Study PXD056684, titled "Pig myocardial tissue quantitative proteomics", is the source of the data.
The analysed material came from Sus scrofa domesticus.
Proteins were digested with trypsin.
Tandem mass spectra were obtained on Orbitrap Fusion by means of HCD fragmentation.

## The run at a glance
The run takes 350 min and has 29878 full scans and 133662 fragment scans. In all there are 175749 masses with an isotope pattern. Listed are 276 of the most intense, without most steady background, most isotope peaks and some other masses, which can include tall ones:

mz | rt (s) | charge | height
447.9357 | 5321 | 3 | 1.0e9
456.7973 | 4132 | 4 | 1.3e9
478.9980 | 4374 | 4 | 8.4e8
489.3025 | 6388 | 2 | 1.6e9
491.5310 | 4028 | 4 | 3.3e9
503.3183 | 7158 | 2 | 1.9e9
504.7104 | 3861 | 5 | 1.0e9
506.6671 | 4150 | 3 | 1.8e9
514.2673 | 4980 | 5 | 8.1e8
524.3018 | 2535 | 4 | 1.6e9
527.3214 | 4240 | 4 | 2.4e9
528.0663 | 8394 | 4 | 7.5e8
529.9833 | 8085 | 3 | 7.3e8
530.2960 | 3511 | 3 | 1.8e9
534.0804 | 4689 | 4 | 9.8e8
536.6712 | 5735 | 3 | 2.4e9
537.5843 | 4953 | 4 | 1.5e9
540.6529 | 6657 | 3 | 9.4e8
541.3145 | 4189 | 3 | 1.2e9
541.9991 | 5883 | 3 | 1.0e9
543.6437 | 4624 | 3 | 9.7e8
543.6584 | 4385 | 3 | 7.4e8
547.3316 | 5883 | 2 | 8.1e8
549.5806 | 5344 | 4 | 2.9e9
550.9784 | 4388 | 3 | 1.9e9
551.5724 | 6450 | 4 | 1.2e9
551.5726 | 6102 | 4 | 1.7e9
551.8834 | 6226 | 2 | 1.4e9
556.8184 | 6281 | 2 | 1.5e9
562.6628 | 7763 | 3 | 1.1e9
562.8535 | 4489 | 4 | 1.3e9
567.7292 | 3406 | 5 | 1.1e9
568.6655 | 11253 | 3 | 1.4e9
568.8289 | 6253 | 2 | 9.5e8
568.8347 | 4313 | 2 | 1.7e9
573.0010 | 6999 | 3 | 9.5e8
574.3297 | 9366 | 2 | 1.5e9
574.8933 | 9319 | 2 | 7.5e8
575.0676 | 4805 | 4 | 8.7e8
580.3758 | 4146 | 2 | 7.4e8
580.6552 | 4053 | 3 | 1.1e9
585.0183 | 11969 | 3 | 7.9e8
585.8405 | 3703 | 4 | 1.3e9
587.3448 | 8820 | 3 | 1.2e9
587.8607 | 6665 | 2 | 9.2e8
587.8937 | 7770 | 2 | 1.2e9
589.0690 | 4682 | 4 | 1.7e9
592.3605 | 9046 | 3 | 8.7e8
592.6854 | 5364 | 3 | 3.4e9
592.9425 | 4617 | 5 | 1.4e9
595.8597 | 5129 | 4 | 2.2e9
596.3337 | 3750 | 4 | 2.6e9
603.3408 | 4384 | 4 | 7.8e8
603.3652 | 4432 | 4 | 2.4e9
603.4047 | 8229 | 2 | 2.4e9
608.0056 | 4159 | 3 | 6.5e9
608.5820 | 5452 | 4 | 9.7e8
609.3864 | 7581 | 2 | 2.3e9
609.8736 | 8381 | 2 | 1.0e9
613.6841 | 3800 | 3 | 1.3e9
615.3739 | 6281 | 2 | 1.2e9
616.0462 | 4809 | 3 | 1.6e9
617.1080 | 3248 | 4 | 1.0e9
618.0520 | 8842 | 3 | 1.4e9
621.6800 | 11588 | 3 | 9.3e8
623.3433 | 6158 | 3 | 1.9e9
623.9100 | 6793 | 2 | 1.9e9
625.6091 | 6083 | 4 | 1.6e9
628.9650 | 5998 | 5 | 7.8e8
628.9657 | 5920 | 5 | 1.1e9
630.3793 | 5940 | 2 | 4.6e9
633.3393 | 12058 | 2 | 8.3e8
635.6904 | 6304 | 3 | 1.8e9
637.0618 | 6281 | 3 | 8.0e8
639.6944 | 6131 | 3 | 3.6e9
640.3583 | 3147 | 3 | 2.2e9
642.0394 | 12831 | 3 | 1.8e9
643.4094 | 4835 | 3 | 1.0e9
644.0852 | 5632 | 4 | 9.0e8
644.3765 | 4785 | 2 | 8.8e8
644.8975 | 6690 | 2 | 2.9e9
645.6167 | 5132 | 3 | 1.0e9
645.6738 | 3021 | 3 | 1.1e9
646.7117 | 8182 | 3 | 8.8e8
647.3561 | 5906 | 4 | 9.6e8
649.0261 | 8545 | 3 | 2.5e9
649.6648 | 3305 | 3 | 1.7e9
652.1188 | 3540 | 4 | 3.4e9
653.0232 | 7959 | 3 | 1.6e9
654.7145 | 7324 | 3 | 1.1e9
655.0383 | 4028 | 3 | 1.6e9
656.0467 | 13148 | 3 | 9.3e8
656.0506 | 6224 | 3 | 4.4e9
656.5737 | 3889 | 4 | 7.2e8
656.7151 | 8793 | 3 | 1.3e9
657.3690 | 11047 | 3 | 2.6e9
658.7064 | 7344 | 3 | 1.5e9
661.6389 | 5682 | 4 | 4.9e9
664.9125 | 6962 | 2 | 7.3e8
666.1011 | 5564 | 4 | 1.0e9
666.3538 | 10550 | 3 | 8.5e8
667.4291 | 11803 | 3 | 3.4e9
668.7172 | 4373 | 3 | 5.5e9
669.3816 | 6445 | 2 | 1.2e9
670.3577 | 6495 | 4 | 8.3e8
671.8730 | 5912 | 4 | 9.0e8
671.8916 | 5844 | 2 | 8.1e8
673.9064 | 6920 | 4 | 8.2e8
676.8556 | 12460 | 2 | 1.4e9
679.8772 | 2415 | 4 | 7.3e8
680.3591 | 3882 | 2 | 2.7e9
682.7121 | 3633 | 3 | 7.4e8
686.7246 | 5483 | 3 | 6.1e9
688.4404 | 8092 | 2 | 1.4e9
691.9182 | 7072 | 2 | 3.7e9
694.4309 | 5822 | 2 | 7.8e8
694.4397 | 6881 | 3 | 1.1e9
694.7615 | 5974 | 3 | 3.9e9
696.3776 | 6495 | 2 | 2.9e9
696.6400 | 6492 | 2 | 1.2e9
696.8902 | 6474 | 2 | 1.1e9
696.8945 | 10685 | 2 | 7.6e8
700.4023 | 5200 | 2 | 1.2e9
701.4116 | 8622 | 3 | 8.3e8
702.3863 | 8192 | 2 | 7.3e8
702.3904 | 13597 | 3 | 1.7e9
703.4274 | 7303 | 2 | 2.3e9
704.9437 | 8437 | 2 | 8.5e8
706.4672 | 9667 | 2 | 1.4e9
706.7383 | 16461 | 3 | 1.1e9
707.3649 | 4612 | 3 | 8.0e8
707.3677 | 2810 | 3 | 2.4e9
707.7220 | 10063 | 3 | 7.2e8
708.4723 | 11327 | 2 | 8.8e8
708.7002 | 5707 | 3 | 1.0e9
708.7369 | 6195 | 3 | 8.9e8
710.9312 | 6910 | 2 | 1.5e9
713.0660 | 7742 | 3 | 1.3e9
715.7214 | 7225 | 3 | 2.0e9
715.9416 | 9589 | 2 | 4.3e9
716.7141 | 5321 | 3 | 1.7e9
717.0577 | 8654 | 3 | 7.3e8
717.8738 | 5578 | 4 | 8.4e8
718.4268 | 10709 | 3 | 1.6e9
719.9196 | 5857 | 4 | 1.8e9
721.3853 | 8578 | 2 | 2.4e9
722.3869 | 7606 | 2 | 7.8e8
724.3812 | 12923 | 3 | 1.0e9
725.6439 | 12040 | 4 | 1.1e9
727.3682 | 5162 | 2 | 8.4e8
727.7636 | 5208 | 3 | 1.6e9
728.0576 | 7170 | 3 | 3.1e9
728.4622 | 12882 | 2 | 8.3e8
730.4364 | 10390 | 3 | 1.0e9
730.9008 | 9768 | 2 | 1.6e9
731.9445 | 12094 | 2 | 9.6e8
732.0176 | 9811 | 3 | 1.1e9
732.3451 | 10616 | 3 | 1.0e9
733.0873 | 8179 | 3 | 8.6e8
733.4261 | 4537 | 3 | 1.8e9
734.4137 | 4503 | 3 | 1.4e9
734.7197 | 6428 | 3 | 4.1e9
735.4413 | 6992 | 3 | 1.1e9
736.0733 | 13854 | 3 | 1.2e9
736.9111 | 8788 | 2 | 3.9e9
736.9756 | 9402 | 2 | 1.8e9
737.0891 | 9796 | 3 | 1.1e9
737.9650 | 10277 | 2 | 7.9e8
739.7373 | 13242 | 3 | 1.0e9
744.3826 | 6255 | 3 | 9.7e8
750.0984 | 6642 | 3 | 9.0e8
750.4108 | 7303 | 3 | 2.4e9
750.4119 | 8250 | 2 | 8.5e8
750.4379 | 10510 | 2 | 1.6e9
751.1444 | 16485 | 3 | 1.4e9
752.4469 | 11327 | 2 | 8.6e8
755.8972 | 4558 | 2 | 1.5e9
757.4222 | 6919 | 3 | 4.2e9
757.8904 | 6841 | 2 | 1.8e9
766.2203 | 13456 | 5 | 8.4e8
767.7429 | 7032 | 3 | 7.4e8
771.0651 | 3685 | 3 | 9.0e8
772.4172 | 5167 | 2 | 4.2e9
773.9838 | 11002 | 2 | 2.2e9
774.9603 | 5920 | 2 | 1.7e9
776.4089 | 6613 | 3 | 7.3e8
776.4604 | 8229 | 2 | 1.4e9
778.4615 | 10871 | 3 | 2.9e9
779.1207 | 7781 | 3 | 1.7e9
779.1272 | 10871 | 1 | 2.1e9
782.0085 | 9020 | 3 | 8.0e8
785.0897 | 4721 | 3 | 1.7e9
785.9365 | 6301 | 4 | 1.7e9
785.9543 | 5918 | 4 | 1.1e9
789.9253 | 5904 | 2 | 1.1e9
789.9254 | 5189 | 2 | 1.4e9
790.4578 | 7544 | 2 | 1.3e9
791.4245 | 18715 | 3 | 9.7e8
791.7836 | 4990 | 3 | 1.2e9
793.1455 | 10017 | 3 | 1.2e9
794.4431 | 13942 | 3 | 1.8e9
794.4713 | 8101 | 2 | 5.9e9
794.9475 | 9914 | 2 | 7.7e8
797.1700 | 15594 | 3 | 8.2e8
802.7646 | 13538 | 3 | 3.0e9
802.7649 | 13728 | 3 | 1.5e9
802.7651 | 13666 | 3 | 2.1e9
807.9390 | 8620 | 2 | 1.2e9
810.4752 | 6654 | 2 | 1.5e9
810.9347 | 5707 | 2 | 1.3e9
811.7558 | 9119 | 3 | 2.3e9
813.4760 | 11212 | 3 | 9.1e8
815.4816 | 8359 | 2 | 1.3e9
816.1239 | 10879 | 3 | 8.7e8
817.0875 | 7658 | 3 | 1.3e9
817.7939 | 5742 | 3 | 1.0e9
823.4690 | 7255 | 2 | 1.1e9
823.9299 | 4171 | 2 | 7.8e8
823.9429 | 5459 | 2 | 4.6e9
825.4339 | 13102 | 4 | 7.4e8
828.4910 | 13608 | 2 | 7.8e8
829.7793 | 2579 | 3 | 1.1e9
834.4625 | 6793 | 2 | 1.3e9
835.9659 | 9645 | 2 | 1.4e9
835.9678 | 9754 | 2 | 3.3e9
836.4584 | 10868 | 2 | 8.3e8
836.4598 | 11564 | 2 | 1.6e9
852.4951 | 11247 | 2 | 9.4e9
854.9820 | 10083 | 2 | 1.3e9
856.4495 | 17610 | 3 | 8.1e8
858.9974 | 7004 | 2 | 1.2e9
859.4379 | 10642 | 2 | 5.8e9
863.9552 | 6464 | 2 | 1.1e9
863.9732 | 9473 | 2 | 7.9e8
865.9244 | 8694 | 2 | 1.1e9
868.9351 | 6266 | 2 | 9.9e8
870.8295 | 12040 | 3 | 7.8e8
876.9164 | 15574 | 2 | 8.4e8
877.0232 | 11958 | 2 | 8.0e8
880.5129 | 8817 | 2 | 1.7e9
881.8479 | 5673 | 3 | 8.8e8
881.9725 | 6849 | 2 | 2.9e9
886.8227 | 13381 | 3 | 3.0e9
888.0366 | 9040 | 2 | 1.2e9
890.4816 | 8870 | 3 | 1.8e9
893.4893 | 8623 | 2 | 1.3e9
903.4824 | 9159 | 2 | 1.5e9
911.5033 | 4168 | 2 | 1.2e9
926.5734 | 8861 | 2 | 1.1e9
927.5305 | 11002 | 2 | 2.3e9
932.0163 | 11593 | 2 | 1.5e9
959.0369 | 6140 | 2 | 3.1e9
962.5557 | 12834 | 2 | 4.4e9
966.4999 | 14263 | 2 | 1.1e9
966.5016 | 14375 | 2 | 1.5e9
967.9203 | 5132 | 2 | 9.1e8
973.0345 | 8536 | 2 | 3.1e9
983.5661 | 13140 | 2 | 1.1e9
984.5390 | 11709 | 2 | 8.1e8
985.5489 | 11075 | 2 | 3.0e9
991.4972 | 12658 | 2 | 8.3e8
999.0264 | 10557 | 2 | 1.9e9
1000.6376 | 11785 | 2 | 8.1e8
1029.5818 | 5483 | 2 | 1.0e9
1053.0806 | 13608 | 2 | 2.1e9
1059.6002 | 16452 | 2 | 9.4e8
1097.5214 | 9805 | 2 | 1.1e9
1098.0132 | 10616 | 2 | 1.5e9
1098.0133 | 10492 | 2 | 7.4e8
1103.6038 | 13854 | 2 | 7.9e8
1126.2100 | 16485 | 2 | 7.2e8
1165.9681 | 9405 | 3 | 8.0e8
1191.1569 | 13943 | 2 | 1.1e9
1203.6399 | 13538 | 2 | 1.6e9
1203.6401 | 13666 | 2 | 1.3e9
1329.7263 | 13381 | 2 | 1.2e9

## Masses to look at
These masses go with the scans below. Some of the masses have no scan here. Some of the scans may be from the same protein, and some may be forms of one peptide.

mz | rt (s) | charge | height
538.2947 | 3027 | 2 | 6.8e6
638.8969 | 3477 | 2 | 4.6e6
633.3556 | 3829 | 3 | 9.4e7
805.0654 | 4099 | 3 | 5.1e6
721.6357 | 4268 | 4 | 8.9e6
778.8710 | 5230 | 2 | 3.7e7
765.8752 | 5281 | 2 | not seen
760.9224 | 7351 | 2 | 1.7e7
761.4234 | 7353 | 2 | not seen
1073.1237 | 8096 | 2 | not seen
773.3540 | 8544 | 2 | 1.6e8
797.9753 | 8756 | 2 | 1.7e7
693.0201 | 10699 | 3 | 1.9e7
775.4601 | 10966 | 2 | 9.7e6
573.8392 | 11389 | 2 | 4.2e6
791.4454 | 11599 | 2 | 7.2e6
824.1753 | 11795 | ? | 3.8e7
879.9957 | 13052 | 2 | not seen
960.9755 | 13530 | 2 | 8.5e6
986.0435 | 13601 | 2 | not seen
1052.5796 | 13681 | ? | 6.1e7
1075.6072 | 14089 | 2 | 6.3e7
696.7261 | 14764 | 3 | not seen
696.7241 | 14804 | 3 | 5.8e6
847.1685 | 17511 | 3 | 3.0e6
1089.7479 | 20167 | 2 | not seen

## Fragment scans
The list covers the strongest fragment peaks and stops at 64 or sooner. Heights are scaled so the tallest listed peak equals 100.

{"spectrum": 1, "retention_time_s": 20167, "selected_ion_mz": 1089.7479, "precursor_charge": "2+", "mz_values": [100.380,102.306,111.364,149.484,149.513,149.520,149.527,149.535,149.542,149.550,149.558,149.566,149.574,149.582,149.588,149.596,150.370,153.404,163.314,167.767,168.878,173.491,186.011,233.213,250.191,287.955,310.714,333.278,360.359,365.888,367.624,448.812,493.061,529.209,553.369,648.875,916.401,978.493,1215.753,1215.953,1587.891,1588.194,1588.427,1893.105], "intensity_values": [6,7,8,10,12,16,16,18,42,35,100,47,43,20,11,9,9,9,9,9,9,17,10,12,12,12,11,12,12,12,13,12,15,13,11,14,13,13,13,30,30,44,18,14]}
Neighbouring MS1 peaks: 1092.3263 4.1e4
ID: no confident match

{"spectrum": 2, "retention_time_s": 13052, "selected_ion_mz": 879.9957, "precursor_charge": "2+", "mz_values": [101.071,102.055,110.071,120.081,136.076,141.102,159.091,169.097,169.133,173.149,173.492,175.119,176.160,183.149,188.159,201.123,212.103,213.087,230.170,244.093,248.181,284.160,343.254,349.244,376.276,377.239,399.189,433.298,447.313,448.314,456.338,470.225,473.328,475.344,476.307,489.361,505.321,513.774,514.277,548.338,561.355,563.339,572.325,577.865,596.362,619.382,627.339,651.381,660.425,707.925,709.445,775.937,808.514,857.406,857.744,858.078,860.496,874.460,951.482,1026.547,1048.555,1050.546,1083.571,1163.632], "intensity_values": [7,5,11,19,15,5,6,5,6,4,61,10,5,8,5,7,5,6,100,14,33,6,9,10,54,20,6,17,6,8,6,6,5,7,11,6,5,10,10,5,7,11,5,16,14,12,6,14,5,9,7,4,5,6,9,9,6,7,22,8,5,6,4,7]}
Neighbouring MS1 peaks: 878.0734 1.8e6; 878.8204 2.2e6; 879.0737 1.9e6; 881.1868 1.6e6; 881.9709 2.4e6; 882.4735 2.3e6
ID: [TMT6plex]-FVSLC[Carbamidomethyl]DVLYGK[TMT6plex] (confidence 99%)
Fragment matches:
120.081 → immonium F
136.076 → immonium Y
230.170 → cleaved tag
349.244 → a1+
376.276 → y1+
377.239 → b1+
433.298 → y2+
448.314 → a2+
476.307 → b2+
563.339 → b3+
596.362 → y3+
709.445 → y4+
808.514 → y5+
951.482 → b6+
1050.546 → b7+
1083.571 → y7+
1163.632 → b8+

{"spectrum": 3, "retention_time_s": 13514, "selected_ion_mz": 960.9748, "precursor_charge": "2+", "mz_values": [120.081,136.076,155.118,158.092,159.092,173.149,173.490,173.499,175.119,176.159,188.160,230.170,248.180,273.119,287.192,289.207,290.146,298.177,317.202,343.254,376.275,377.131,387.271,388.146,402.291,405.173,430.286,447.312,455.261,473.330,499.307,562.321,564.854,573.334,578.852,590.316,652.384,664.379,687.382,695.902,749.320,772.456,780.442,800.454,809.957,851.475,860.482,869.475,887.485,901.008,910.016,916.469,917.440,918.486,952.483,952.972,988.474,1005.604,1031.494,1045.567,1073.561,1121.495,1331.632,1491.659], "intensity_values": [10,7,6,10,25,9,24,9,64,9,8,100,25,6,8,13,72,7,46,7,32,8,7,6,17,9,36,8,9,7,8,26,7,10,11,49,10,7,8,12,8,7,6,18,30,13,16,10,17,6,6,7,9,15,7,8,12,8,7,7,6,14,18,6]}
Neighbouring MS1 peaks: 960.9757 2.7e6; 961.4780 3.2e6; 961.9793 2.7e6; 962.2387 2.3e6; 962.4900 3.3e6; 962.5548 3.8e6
ID: [TMT6plex]-SLC[Carbamidomethyl]PISWVSAWDDR (confidence 99%)
Fragment matches:
158.092 → y1-NH3+
159.092 → immonium W
175.119 → y1+
230.170 → cleaved tag
273.119 → y2-NH3+
289.207 → a1+
290.146 → y2+
298.177 → internal-PIS
317.202 → b1+
388.146 → y3-NH3+
402.291 → a2+
405.173 → y3+
430.286 → b2+
562.321 → a3+
590.316 → b3+
749.320 → y6+
772.456 → a5+
800.454 → b5+
869.475 → b6-H2O+
887.485 → b6+
1045.567 → a7+
1073.561 → b7+
1121.495 → y9+
1331.632 → y11+
1491.659 → y12+

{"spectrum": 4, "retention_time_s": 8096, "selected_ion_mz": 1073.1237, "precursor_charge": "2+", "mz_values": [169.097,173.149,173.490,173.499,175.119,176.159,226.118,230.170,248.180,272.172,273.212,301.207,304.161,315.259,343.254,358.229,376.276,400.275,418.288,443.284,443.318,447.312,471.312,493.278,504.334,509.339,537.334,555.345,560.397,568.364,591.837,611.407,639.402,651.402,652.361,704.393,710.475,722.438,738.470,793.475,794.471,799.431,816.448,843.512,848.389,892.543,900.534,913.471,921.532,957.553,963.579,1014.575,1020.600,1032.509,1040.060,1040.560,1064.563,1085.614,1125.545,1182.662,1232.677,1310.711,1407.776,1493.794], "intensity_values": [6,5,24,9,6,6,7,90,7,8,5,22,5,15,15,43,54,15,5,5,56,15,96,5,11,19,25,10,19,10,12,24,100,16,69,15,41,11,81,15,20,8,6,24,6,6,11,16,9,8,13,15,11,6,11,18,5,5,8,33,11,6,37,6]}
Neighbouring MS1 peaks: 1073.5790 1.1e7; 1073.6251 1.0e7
ID: [TMT6plex]-AGLPAVPGAPAGGGPGELAK[TMT6plex] (confidence 99%)
Fragment matches:
169.097 → internal-PA
226.118 → internal-PGA
230.170 → cleaved tag
273.212 → a1+
301.207 → b1+
358.229 → b2+
376.276 → y1+
443.318 → a3+
447.312 → y2+
471.312 → b3+
493.278 → internal-PAVPGA
560.397 → y3+
568.364 → b4+
591.837 → y11++
611.407 → a5+
639.402 → b5+
704.393 → y14++
710.475 → a6+
738.470 → b6+
843.512 → y6+
892.543 → b8+
900.534 → y7+
957.553 → y8+
963.579 → b9+
1014.575 → y9+
1085.614 → y10+
1182.662 → y11+
1407.776 → y14+

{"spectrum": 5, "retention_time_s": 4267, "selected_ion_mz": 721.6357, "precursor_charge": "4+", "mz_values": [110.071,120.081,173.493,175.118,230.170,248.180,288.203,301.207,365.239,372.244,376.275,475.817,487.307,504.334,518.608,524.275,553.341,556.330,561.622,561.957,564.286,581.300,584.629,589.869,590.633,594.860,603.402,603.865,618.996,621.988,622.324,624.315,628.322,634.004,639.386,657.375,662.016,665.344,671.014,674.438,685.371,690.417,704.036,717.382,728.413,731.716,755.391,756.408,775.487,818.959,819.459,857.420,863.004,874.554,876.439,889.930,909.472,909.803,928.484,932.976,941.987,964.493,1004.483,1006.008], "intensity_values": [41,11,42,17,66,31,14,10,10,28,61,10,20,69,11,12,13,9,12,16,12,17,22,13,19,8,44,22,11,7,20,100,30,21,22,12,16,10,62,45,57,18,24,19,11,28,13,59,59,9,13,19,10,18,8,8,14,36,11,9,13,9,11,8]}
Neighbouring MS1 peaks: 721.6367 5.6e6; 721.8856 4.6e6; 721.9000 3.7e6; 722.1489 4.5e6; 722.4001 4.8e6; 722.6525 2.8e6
ID: [TMT6plex]-IK[TMT6plex]NYQTAPFDSRFPNQNQTR (confidence 90%)
Fragment matches:
120.081 → immonium F
175.118 → y1+
230.170 → cleaved tag
553.341 → b5++
594.860 → b6-H2O++
603.865 → b6++
624.315 → y10++
628.322 → y5-H2O+
639.386 → b7++
717.382 → precursor-NH3++++
818.959 → b10++
819.459 → b10++ iso1
857.420 → y7+
889.930 → y15++
1004.483 → y8+

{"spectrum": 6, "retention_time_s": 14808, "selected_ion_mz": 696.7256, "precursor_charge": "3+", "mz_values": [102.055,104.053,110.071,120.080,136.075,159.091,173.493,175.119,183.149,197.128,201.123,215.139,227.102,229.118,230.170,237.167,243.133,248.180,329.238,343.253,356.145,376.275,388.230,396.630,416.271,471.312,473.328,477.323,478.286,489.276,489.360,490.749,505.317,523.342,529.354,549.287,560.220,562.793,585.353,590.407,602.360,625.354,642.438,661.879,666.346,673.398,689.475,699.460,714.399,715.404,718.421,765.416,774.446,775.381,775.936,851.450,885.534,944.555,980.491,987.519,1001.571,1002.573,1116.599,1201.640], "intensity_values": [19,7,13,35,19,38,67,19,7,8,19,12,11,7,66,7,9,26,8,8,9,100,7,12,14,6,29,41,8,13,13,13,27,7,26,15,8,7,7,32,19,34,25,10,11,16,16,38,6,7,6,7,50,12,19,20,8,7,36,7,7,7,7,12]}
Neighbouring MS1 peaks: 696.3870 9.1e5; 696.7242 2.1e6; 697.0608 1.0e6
ID: [TMT6plex]-VSLLGWSDGGITALTAAAR (confidence 99%)
Fragment matches:
159.091 → immonium W
175.119 → y1+
230.170 → cleaved tag
329.238 → b1+
388.230 → y4+
416.271 → b2+
489.276 → y5+
529.354 → b3+
602.360 → y6+
642.438 → b4+
673.398 → y7+
699.460 → b5+
774.446 → y8+
885.534 → b6+
944.555 → y10+
1001.571 → y11+
1002.573 → y11+ iso1
1116.599 → y12+
1201.640 → b10+
Another precursor seems to contribute: [TMT6plex]-TFFPEEISSMVLTK[TMT6plex], 3+, precursor 696.39. Ions: y1+ 376.275, y2+ 477.323, b2+ 478.286, y3+ 590.407, b3+ 625.354, y4+ 689.475, b5+ 851.450, b6+ 980.491

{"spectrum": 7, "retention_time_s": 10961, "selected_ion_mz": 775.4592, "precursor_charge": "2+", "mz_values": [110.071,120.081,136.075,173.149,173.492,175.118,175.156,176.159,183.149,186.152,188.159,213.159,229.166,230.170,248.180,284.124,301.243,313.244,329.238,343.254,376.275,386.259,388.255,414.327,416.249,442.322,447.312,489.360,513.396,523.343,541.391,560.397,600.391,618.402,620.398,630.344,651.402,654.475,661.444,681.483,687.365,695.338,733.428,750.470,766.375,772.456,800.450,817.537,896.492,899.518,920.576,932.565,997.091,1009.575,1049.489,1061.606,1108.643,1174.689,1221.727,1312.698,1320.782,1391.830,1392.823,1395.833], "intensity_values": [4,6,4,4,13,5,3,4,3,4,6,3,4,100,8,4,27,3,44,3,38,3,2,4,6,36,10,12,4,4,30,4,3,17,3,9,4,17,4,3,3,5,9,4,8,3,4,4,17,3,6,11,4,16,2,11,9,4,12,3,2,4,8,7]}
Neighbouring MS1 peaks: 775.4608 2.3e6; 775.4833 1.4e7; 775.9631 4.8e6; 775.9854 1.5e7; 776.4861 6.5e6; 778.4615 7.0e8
ID: [TMT6plex]-WVDGIVQFK[TMT6plex] (confidence 99%)
Fragment matches:
120.081 → immonium F
230.170 → cleaved tag
376.275 → y1+
388.255 → a1+
416.249 → b1+
523.343 → y2+
630.344 → b3+
651.402 → y3+
687.365 → b4+
750.470 → y4+
772.456 → a5+
800.450 → b5+
899.518 → b6+
920.576 → y6+

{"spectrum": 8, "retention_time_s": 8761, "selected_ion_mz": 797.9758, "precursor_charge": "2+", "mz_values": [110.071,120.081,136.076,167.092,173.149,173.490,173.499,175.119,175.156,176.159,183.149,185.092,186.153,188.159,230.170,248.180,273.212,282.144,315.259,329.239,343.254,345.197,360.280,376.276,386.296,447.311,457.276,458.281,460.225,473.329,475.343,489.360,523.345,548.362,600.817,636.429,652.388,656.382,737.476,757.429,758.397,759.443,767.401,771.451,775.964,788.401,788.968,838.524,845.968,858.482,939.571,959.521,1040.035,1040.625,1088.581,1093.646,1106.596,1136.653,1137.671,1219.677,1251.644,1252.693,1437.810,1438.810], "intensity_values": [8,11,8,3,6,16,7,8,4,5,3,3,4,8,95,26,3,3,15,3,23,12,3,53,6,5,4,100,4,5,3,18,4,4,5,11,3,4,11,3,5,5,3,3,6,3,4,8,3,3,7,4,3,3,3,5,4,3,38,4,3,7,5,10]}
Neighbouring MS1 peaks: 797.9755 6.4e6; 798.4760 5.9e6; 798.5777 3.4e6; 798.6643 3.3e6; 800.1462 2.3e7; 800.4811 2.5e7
ID: [TMT6plex]-LDPTTTTFLK[TMT6plex] (confidence 99%)
Fragment matches:
120.081 → immonium F
230.170 → cleaved tag
315.259 → a1+
343.254 → b1+
376.276 → y1+
458.281 → b2+
489.360 → y2+
636.429 → y3+
656.382 → b4+
737.476 → y4+
757.429 → b5+
788.968 → precursor-H2O++
838.524 → y5+
858.482 → b6+
939.571 → y6+
959.521 → b7+
1040.625 → y7+
1088.581 → b8-H2O+
1106.596 → b8+
1137.671 → y8+
1219.677 → b9+
1252.693 → y9+

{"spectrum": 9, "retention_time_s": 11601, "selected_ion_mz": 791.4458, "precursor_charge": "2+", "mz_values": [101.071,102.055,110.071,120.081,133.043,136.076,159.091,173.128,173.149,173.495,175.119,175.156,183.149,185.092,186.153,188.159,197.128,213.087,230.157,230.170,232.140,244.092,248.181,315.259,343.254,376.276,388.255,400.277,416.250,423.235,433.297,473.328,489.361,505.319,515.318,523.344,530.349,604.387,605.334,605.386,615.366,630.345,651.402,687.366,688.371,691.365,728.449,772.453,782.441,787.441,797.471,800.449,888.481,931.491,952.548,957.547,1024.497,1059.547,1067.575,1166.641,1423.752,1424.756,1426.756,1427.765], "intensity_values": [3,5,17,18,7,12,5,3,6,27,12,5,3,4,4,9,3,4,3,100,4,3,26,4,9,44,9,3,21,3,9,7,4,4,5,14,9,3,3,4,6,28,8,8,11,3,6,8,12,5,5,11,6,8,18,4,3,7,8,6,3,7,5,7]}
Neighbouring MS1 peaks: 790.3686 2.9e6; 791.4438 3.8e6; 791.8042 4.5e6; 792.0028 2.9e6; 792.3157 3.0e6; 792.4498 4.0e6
ID: [TMT6plex]-WVDGIMQFK[TMT6plex] (confidence 99%)
Fragment matches:
101.071 → immonium Q
120.081 → immonium F
159.091 → immonium W
230.170 → cleaved tag
376.276 → y1+
388.255 → a1+
416.250 → b1+
515.318 → b2+
523.344 → y2+
630.345 → b3+
651.402 → y3+
687.366 → b4+
772.453 → a5+
782.441 → y4+
800.449 → b5+
931.491 → b6+
952.548 → y6+
1059.547 → b7+
1067.575 → y7+
1166.641 → y8+

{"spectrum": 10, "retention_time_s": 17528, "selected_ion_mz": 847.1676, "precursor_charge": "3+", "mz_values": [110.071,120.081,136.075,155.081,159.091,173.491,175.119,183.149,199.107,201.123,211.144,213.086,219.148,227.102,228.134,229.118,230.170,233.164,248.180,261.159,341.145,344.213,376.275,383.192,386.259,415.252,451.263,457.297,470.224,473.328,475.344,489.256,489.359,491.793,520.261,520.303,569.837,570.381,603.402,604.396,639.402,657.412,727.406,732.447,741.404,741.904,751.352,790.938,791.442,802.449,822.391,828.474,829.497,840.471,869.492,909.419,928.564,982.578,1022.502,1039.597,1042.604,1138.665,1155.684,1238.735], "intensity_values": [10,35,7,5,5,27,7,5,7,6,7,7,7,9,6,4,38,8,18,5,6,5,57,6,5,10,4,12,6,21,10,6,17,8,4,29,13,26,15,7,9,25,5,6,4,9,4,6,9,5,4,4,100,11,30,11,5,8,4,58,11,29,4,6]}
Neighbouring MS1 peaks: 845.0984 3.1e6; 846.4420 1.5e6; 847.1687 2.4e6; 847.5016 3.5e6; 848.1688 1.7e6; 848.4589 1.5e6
ID: [TMT6plex]-NLISPDLGVVFLNVPENLK[TMT6plex] (confidence 99%)
Fragment matches:
120.081 → immonium F
199.107 → internal-PE-CO
201.123 → internal-IS
213.086 → internal-PD
227.102 → internal-PE
228.134 → internal-LN
229.118 → internal-DL
230.170 → cleaved tag
233.164 → internal-FL-CO
261.159 → internal-FL
341.145 → internal-PEN
344.213 → b1+
376.275 → y1+
383.192 → internal-PDLG
415.252 → y5++
457.297 → b2+
489.359 → y2+
569.837 → y8-NH3++
570.381 → b3+
603.402 → y3+
639.402 → b4-H2O+
657.412 → b4+
732.447 → y4+
829.497 → y5+
869.492 → b6+
928.564 → y6+
982.578 → b7+
1039.597 → b8+
1042.604 → y7+
1138.665 → b9+
1155.684 → y8+

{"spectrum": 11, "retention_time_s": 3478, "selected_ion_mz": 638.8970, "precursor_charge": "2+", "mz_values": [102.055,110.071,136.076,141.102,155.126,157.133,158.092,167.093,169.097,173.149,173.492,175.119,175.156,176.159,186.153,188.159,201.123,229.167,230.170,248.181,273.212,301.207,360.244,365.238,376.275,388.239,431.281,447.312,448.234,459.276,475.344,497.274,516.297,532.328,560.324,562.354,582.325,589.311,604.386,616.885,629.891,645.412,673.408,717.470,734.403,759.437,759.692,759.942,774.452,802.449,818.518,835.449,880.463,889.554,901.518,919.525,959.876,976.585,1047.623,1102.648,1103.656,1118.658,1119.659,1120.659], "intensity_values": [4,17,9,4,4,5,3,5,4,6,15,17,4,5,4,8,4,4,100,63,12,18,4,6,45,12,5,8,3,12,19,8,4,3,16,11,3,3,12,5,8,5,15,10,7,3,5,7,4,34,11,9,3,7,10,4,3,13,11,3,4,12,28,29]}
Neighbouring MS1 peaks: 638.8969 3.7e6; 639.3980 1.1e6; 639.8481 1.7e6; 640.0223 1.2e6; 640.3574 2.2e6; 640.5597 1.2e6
ID: [TMT6plex]-ASATLEVK[TMT6plex] (confidence 99%)
Fragment matches:
102.055 → immonium E
230.170 → cleaved tag
273.212 → a1+
301.207 → b1+
360.244 → a2+
376.275 → y1+
388.239 → b2+
431.281 → a3+
459.276 → b3+
475.344 → y2+
532.328 → a4+
560.324 → b4+
604.386 → y3+
629.891 → precursor-H2O++
645.412 → a5+
673.408 → b5+
717.470 → y4+
774.452 → a6+
802.449 → b6+
818.518 → y5+
889.554 → y6+
901.518 → b7+
976.585 → y7+

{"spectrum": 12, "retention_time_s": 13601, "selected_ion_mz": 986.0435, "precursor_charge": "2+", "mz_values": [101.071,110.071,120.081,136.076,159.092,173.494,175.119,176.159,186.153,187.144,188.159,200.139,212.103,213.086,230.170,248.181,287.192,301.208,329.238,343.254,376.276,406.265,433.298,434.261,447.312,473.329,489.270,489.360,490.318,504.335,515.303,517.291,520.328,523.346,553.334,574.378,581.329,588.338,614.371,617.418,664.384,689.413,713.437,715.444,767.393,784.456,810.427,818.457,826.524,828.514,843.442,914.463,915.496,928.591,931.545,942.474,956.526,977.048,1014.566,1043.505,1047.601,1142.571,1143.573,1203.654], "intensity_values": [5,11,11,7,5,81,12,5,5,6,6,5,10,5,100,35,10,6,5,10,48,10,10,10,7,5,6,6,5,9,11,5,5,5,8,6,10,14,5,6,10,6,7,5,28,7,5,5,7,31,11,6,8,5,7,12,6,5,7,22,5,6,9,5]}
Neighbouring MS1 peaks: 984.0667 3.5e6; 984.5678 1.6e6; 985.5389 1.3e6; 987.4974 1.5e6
ID: [TMT6plex]-GFFADFEVPNLQK[TMT6plex] at M+1 (confidence 99%)
Fragment matches:
101.071 → immonium Q
120.081 → immonium F
230.170 → cleaved tag
287.192 → b1+
376.276 → y1+
406.265 → a2+
434.261 → b2+
504.335 → y2+
553.334 → a3+
581.329 → b3+
617.418 → y3+
767.393 → b5+
828.514 → y5+
914.463 → b6+
1043.505 → b7+
1142.571 → b8+
1143.573 → b8+ iso1

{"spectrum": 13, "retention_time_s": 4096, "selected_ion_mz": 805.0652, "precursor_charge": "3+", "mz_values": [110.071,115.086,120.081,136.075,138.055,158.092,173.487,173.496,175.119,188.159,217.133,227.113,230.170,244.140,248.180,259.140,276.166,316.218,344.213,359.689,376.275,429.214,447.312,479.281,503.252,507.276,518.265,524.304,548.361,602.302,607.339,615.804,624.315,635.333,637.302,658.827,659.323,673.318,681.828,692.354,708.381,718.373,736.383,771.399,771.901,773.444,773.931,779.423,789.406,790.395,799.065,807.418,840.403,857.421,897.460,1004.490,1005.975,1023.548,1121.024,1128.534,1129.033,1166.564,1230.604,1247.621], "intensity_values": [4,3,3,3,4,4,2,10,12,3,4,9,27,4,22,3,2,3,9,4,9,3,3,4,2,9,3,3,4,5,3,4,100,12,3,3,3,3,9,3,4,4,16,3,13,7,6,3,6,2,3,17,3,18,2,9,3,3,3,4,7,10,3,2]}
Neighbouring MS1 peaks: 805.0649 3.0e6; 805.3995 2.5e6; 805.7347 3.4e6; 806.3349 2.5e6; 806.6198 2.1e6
Relative to scan 5, this peptide measures about 470.34 Da lighter. Recurring here: that scan's y1+, y7+, y8+ and y10++.
ID: [TMT6plex]-NYQTAPFDSRFPNQNQTR (confidence 99%)
Fragment matches:
120.081 → immonium F
136.075 → immonium Y
158.092 → y1-NH3+
175.119 → y1+
230.170 → cleaved tag
244.140 → internal-SR
259.140 → y2-NH3+
276.166 → y2+
316.218 → a1+
344.213 → b1+
429.214 → y7++
479.281 → a2+
507.276 → b2+
518.265 → y4+
607.339 → a3+
615.804 → y10-NH3++
624.315 → y10++
635.333 → b3+
673.318 → y11-NH3++
681.828 → y11++
718.373 → b4-H2O+
736.383 → b4+
779.423 → a5+
789.406 → b5-H2O+
790.395 → b5-NH3+
799.065 → precursor-H2O+++
807.418 → b5+
840.403 → y7-NH3+
857.421 → y7+
1004.490 → y8+
1166.564 → b8+
1230.604 → y10-NH3+
1247.621 → y10+

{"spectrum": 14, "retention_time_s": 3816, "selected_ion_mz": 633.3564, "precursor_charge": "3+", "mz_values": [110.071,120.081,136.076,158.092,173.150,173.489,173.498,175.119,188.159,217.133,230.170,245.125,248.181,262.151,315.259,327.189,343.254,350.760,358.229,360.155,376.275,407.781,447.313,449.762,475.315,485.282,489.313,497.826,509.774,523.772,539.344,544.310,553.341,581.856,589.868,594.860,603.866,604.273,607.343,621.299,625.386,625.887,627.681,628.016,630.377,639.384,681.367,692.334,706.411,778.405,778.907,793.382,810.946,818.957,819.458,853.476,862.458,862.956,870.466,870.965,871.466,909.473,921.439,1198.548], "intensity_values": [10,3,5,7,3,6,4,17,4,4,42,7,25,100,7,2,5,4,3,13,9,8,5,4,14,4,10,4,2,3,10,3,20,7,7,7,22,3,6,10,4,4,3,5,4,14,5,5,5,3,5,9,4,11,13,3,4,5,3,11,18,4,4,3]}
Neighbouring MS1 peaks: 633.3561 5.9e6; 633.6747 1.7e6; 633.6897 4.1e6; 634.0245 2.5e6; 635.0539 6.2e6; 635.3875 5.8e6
Against scan 5, the neutral mass is about 985.47 Da lighter. The peaks in common include that scan's b5++, b6++, b7++, b10++ and y1+.
ID: [TMT6plex]-IK[TMT6plex]NYQTAPFDSR (confidence 99%)
Fragment matches:
120.081 → immonium F
136.076 → immonium Y
158.092 → y1-NH3+
175.119 → y1+
230.170 → cleaved tag
245.125 → y2-NH3+
262.151 → y2+
315.259 → a1+
343.254 → b1+
350.760 → b2++
360.155 → y3-NH3+
407.781 → b3++
489.313 → b4++
553.341 → b5++
594.860 → b6-H2O++
603.866 → b6++
604.273 → y5-NH3+
621.299 → y5+
627.681 → precursor-NH3+++
628.016 → precursor-NH3+++ iso1
630.377 → b7-H2O++
639.384 → b7++
692.334 → y6+
778.405 → y11++
778.907 → y11++ iso1
793.382 → y7+
818.957 → b10++
819.458 → b10++ iso1
853.476 → b11-H2O++
921.439 → y8+
1198.548 → y10+

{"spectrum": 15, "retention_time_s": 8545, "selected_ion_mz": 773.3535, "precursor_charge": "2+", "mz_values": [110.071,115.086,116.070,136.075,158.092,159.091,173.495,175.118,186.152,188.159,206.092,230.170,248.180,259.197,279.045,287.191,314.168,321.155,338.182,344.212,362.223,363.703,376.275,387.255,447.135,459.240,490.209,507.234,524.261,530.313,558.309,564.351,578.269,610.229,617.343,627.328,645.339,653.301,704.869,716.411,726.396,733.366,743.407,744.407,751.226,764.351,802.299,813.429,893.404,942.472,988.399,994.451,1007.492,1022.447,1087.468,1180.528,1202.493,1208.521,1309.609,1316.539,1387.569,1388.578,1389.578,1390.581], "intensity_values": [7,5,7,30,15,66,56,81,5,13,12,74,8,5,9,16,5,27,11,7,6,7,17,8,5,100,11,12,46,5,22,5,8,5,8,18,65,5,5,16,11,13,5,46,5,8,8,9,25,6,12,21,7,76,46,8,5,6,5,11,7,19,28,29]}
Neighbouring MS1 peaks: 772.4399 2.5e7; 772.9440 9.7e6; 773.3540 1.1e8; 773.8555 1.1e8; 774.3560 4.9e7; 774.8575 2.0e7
ID: [TMT6plex]-GGDISMCEWYR (confidence 99%)
Fragment matches:
136.075 → immonium Y
158.092 → y1-NH3+
159.091 → immonium W
175.118 → y1+
230.170 → cleaved tag
259.197 → a1+
287.191 → b1+
321.155 → y2-NH3+
338.182 → y2+
344.212 → b2+
459.240 → b3+
507.234 → y3-NH3+
524.261 → y3+
653.301 → y4+
764.351 → precursor-H2O++
893.404 → b7+
994.451 → a8+
1022.447 → b8+
1087.468 → y8+
1180.528 → a9+
1202.493 → y9+
1208.521 → b9+

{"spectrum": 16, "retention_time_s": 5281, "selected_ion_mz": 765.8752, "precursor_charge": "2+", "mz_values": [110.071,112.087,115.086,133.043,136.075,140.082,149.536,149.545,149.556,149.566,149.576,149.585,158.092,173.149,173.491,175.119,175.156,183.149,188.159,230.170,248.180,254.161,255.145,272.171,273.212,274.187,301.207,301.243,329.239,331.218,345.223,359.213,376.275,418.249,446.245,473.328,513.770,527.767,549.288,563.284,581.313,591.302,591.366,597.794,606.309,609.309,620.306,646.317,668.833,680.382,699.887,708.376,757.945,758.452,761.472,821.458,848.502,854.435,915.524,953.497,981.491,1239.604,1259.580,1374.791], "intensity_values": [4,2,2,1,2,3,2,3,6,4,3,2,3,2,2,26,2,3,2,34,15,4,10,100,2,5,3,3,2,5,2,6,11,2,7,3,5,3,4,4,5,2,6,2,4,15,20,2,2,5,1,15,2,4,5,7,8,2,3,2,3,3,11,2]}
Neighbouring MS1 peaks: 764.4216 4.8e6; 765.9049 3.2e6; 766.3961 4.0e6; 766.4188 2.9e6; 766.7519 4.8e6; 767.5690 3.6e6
ID: [TMT6plex]-ESYVLC[Carbamidomethyl]YDPR (confidence 99%)
Fragment matches:
112.087 → immonium R-NH3
133.043 → immonium C(cam)
136.075 → immonium Y
158.092 → y1-NH3+
175.119 → y1+
230.170 → cleaved tag
254.161 → y2-H2O+
255.145 → y2-NH3+
272.171 → y2+
331.218 → a1+
359.213 → b1+
418.249 → a2+
446.245 → b2+
581.313 → a3+
591.302 → b3-H2O+
609.309 → b3+
680.382 → a4+
708.376 → b4+
821.458 → b5+
953.497 → a6+
981.491 → b6+
1259.580 → b8+

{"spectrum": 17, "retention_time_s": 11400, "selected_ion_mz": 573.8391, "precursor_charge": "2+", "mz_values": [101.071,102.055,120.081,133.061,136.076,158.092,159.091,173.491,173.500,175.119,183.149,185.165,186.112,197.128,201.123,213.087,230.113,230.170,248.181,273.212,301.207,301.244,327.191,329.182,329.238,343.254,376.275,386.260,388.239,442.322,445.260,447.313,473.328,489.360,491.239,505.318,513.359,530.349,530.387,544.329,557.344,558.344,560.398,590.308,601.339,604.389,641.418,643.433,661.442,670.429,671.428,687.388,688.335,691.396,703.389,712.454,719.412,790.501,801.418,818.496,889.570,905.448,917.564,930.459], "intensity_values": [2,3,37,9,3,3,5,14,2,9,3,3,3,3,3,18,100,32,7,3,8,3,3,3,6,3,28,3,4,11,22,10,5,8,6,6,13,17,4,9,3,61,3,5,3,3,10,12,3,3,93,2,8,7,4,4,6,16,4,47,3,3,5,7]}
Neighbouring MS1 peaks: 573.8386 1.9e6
ID: [TMT6plex]-ASGLLFVPN (confidence 99%)
Fragment matches:
120.081 → immonium F
133.061 → y1+
197.128 → internal-VP
213.087 → y2-NH3+
230.113 → y2+
230.170 → cleaved tag
273.212 → a1+
301.207 → b1+
329.182 → y3+
388.239 → b2+
445.260 → b3+
530.349 → a4+
558.344 → b4+
643.433 → a5+
671.428 → b5+
790.501 → a6+
818.496 → b6+
889.570 → a7+
917.564 → b7+

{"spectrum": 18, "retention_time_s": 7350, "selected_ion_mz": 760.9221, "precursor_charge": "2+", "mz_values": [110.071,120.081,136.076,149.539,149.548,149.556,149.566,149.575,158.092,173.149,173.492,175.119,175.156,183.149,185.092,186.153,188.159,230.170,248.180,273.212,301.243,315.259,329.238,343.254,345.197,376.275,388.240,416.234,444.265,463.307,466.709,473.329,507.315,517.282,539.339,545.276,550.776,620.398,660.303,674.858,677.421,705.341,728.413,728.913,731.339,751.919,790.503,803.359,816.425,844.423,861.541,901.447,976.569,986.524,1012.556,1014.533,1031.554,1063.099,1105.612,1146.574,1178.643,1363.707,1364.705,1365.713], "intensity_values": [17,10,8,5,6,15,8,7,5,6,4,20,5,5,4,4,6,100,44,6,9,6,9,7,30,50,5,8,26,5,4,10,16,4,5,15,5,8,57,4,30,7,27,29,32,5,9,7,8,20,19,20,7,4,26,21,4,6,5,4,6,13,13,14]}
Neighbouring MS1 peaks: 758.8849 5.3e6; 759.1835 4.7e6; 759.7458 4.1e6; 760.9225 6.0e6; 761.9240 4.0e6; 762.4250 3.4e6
ID: [TMT6plex]-DAEDAIGLMK[TMT6plex] (confidence 99%)
Fragment matches:
230.170 → cleaved tag
345.197 → b1+
376.275 → y1+
388.240 → a2+
416.234 → b2+
507.315 → y2+
517.282 → a3+
545.276 → b3+
620.398 → y3+
660.303 → b4+
677.421 → y4+
731.339 → b5+
751.919 → precursor-H2O++
790.503 → y5+
816.425 → a6+
844.423 → b6+
861.541 → y6+
901.447 → b7+
976.569 → y7+
1014.533 → b8+
1105.612 → y8+

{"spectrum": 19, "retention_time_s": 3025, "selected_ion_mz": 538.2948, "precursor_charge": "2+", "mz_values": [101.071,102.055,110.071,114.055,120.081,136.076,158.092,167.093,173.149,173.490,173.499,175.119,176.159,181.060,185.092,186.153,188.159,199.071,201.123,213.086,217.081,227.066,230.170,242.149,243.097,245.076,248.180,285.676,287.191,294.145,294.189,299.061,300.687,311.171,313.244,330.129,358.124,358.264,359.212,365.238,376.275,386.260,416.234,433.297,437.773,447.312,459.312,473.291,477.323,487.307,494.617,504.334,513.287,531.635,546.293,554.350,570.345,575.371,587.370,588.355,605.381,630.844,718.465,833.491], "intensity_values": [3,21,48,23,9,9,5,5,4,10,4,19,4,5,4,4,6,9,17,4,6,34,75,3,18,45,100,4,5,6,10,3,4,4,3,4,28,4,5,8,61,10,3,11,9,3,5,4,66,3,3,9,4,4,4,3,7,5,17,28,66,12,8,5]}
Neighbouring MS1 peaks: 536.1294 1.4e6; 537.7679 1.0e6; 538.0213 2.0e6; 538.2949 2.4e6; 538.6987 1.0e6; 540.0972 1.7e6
ID: [Acetyl]-AEDIQTK[TMT6plex] (confidence 99%)
Fragment matches:
101.071 → immonium Q
102.055 → immonium E
114.055 → b1+
230.170 → cleaved tag
243.097 → b2+
330.129 → a3+
358.124 → b3+
358.264 → y1-H2O+
376.275 → y1+
459.312 → y2-H2O+
477.323 → y2+
587.370 → y3-H2O+
588.355 → y3-NH3+
605.381 → y3+
718.465 → y4+
833.491 → y5+

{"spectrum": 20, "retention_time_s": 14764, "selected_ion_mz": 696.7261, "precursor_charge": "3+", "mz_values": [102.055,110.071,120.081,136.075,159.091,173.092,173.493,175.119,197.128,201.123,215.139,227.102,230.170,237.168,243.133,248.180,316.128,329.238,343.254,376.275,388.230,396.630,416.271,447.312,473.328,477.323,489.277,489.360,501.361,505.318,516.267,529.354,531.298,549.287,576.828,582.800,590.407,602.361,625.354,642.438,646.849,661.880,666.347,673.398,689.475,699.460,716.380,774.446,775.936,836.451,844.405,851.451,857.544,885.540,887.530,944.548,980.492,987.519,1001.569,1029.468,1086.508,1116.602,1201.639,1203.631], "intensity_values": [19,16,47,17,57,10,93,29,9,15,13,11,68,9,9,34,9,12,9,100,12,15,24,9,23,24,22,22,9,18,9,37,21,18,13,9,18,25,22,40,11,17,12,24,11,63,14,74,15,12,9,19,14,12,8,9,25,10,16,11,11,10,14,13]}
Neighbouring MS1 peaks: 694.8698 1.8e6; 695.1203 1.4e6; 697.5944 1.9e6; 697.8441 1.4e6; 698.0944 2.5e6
The same precursor as scan 6. The peaks in common include that scan's y4+, y5+, y6+, y7+, y8+, y10+, y11+ and y12+.
ID: [TMT6plex]-VSLLGWSDGGITALTAAAR (confidence 99%)
Fragment matches:
159.091 → immonium W
175.119 → y1+
230.170 → cleaved tag
329.238 → b1+
388.230 → y4+
416.271 → b2+
489.277 → y5+
501.361 → a3+
529.354 → b3+
602.361 → y6+
642.438 → b4+
673.398 → y7+
699.460 → b5+
774.446 → y8+
857.544 → a6+
885.540 → b6+
887.530 → y9+
944.548 → y10+
1001.569 → y11+
1116.602 → y12+
1201.639 → b10+
1203.631 → y13+
Another precursor seems to contribute: [TMT6plex]-SVDGQEDSIWELLNQAQEHFGR, 4+, precursor 697.59. Ions: y4+ 516.267, b3+ 531.298, b5+ 716.380, y7+ 844.405, y9+ 1086.508

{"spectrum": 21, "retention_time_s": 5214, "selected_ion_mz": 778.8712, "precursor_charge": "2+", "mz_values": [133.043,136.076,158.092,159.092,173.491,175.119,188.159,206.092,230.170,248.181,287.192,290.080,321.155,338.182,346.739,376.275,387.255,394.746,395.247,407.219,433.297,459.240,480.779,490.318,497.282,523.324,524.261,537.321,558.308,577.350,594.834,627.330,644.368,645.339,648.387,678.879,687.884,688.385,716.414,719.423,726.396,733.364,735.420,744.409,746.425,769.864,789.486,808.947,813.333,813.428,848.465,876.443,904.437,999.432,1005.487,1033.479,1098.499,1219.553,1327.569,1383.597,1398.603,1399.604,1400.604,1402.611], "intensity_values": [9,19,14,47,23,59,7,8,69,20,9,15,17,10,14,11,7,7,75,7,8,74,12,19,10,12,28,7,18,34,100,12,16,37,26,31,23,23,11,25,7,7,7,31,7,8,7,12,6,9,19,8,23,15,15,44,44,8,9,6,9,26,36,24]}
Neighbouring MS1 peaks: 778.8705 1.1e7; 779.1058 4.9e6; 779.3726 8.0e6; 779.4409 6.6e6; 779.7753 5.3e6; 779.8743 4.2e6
ID: [TMT6plex]-GGDVSVC[Carbamidomethyl]EWYR (confidence 99%)
Fragment matches:
133.043 → immonium C(cam)
136.076 → immonium Y
158.092 → y1-NH3+
159.092 → immonium W
175.119 → y1+
230.170 → cleaved tag
287.192 → b1+
321.155 → y2-NH3+
338.182 → y2+
459.240 → b3+
524.261 → y3+
558.308 → b4+
627.330 → b5-H2O+
645.339 → b5+
716.414 → a6+
726.396 → b6-H2O+
744.409 → b6+
769.864 → precursor-H2O++
813.333 → y5+
876.443 → a7+
904.437 → b7+
999.432 → y7+
1005.487 → a8+
1033.479 → b8+
1098.499 → y8+
1219.553 → b9+

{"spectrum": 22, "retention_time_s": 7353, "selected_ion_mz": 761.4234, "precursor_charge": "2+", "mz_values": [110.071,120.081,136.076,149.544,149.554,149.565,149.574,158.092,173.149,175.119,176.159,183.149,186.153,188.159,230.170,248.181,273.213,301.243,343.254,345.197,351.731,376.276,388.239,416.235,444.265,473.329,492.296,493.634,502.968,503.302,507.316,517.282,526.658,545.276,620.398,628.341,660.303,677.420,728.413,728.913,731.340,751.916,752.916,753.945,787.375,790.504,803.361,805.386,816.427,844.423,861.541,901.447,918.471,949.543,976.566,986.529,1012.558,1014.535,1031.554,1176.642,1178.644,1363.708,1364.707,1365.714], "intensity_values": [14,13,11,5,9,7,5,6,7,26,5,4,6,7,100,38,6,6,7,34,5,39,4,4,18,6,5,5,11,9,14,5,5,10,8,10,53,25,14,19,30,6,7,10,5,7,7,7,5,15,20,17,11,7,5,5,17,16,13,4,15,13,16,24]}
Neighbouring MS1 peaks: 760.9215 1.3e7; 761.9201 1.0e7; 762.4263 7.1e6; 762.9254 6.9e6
ID: [TMT6plex]-DAEDAIGLMK[TMT6plex] at M+1 (confidence 99%)
Fragment matches:
230.170 → cleaved tag
345.197 → b1+
376.276 → y1+
388.239 → a2+
416.235 → b2+
507.316 → y2+
517.282 → a3+
545.276 → b3+
620.398 → y3+
660.303 → b4+
677.420 → y4+
731.340 → b5+
751.916 → precursor-H2O++
790.504 → y5+
816.427 → a6+
844.423 → b6+
861.541 → y6+
901.447 → b7+
976.566 → y7+
986.529 → a8+
1014.535 → b8+
1176.642 → y9+

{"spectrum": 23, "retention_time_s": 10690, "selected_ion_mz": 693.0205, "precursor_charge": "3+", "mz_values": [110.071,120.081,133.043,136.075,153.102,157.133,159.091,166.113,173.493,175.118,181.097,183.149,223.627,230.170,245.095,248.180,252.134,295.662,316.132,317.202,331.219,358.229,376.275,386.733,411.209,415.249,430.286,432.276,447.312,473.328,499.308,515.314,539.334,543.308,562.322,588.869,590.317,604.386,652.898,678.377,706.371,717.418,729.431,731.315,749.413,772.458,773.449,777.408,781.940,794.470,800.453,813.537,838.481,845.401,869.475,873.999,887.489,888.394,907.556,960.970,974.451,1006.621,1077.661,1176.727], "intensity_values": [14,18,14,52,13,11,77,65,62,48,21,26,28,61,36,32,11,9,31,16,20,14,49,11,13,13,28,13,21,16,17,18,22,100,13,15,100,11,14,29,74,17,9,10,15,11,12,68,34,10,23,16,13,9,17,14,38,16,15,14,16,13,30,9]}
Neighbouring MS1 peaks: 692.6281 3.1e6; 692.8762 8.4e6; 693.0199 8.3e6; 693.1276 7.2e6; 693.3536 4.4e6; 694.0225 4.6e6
Relative to scan 3, the neutral mass is about 156.10 Da heavier. Shared peaks include that scan's b1+, b2+, b3+, b5+, b6+ and y1+.
ID: [TMT6plex]-SLC[Carbamidomethyl]PISWVSAWDDRR (confidence 99%)
Fragment matches:
133.043 → immonium C(cam)
159.091 → immonium W
166.113 → y2++
175.118 → y1+
223.627 → y3++
230.170 → cleaved tag
317.202 → b1+
331.219 → y2+
430.286 → b2+
562.322 → a3+
590.317 → b3+
772.458 → a5+
800.453 → b5+
869.475 → b6-H2O+
887.489 → b6+
888.394 → y7-NH3+

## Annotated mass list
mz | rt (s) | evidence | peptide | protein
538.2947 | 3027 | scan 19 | [Acetyl]-AEDIQTK[TMT6plex] | COX6B
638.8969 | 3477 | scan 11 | [TMT6plex]-ASATLEVK[TMT6plex] | MAP1B
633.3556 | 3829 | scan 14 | [TMT6plex]-IK[TMT6plex]NYQTAPFDSR | COX6B
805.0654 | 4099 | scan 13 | [TMT6plex]-NYQTAPFDSRFPNQNQTR | COX6B
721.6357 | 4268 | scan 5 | [TMT6plex]-IK[TMT6plex]NYQTAPFDSRFPNQNQTR | COX6B
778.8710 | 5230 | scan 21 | [TMT6plex]-GGDVSVC[Carbamidomethyl]EWYR | COX6B
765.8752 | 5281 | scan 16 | [TMT6plex]-ESYVLC[Carbamidomethyl]YDPR | ENDOG
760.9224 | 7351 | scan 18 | [TMT6plex]-DAEDAIGLMK[TMT6plex] | BPHL
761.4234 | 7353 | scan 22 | [TMT6plex]-DAEDAIGLMK[TMT6plex] at M+1 | BPHL
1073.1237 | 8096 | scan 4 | [TMT6plex]-AGLPAVPGAPAGGGPGELAK[TMT6plex] | ENDOG
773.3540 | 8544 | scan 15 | [TMT6plex]-GGDISMCEWYR | a variant or close relative of COX6B
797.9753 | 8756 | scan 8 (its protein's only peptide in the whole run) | [TMT6plex]-LDPTTTTFLK[TMT6plex] | NDRG4 (rests on one peptide)
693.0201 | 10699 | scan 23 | [TMT6plex]-SLC[Carbamidomethyl]PISWVSAWDDRR | a variant or close relative of COX6B
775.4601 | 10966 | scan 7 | [TMT6plex]-WVDGIVQFK[TMT6plex] | a variant or close relative of BPHL
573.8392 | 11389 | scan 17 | [TMT6plex]-ASGLLFVPN | ENDOG
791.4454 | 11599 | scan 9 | [TMT6plex]-WVDGIMQFK[TMT6plex] | BPHL
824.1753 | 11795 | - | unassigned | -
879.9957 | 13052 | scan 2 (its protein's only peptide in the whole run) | [TMT6plex]-FVSLC[Carbamidomethyl]DVLYGK[TMT6plex] | ADP-ribosyl cyclase/cyclic ADP-ribose hydrolase (A0A8D0U5Z8) (rests on one peptide)
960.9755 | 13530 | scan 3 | [TMT6plex]-SLC[Carbamidomethyl]PISWVSAWDDR | a variant or close relative of COX6B
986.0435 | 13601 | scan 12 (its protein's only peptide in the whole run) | [TMT6plex]-GFFADFEVPNLQK[TMT6plex] at M+1 | ADP-ribosyl cyclase/cyclic ADP-ribose hydrolase (A0A8D0U5Z8) (rests on one peptide)
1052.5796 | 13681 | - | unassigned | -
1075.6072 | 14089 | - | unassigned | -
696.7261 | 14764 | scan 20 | [TMT6plex]-VSLLGWSDGGITALTAAAR | BPHL
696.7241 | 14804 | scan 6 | [TMT6plex]-VSLLGWSDGGITALTAAAR | BPHL
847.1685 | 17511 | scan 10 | [TMT6plex]-NLISPDLGVVFLNVPENLK[TMT6plex] | MAP1B
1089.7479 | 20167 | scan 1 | unassigned | -

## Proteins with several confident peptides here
- Scans 2 and 12: 2 peptides of ADP-ribosyl cyclase/cyclic ADP-ribose hydrolase (A0A8D0U5Z8). These scans cover residues 134-144 and 212-224 of its 326 residues.
- Scans 3, 5, 13, 14, 15, 19, 21 and 23: 8 peptides of Cytochrome c oxidase subunit (COX6B, A1XQT1) or of its close relatives.
- Scans 4, 16 and 17: 3 peptides of Endonuclease (ENDOG, A0A4X1TPJ9). These scans cover residues 49-68, 81-90 and 275-283 of its 299 residues.
- Scans 6, 7, 9, 18, 20 and 22: 4 peptides of Biphenyl hydrolase like (BPHL, A0A4X1SPF5) or of its close relatives.
- Scans 10 and 11: 2 peptides of Microtubule associated protein 1B (MAP1B, A0A287BL20). These scans cover residues 348-366 and 1239-1246 of its 2474 residues.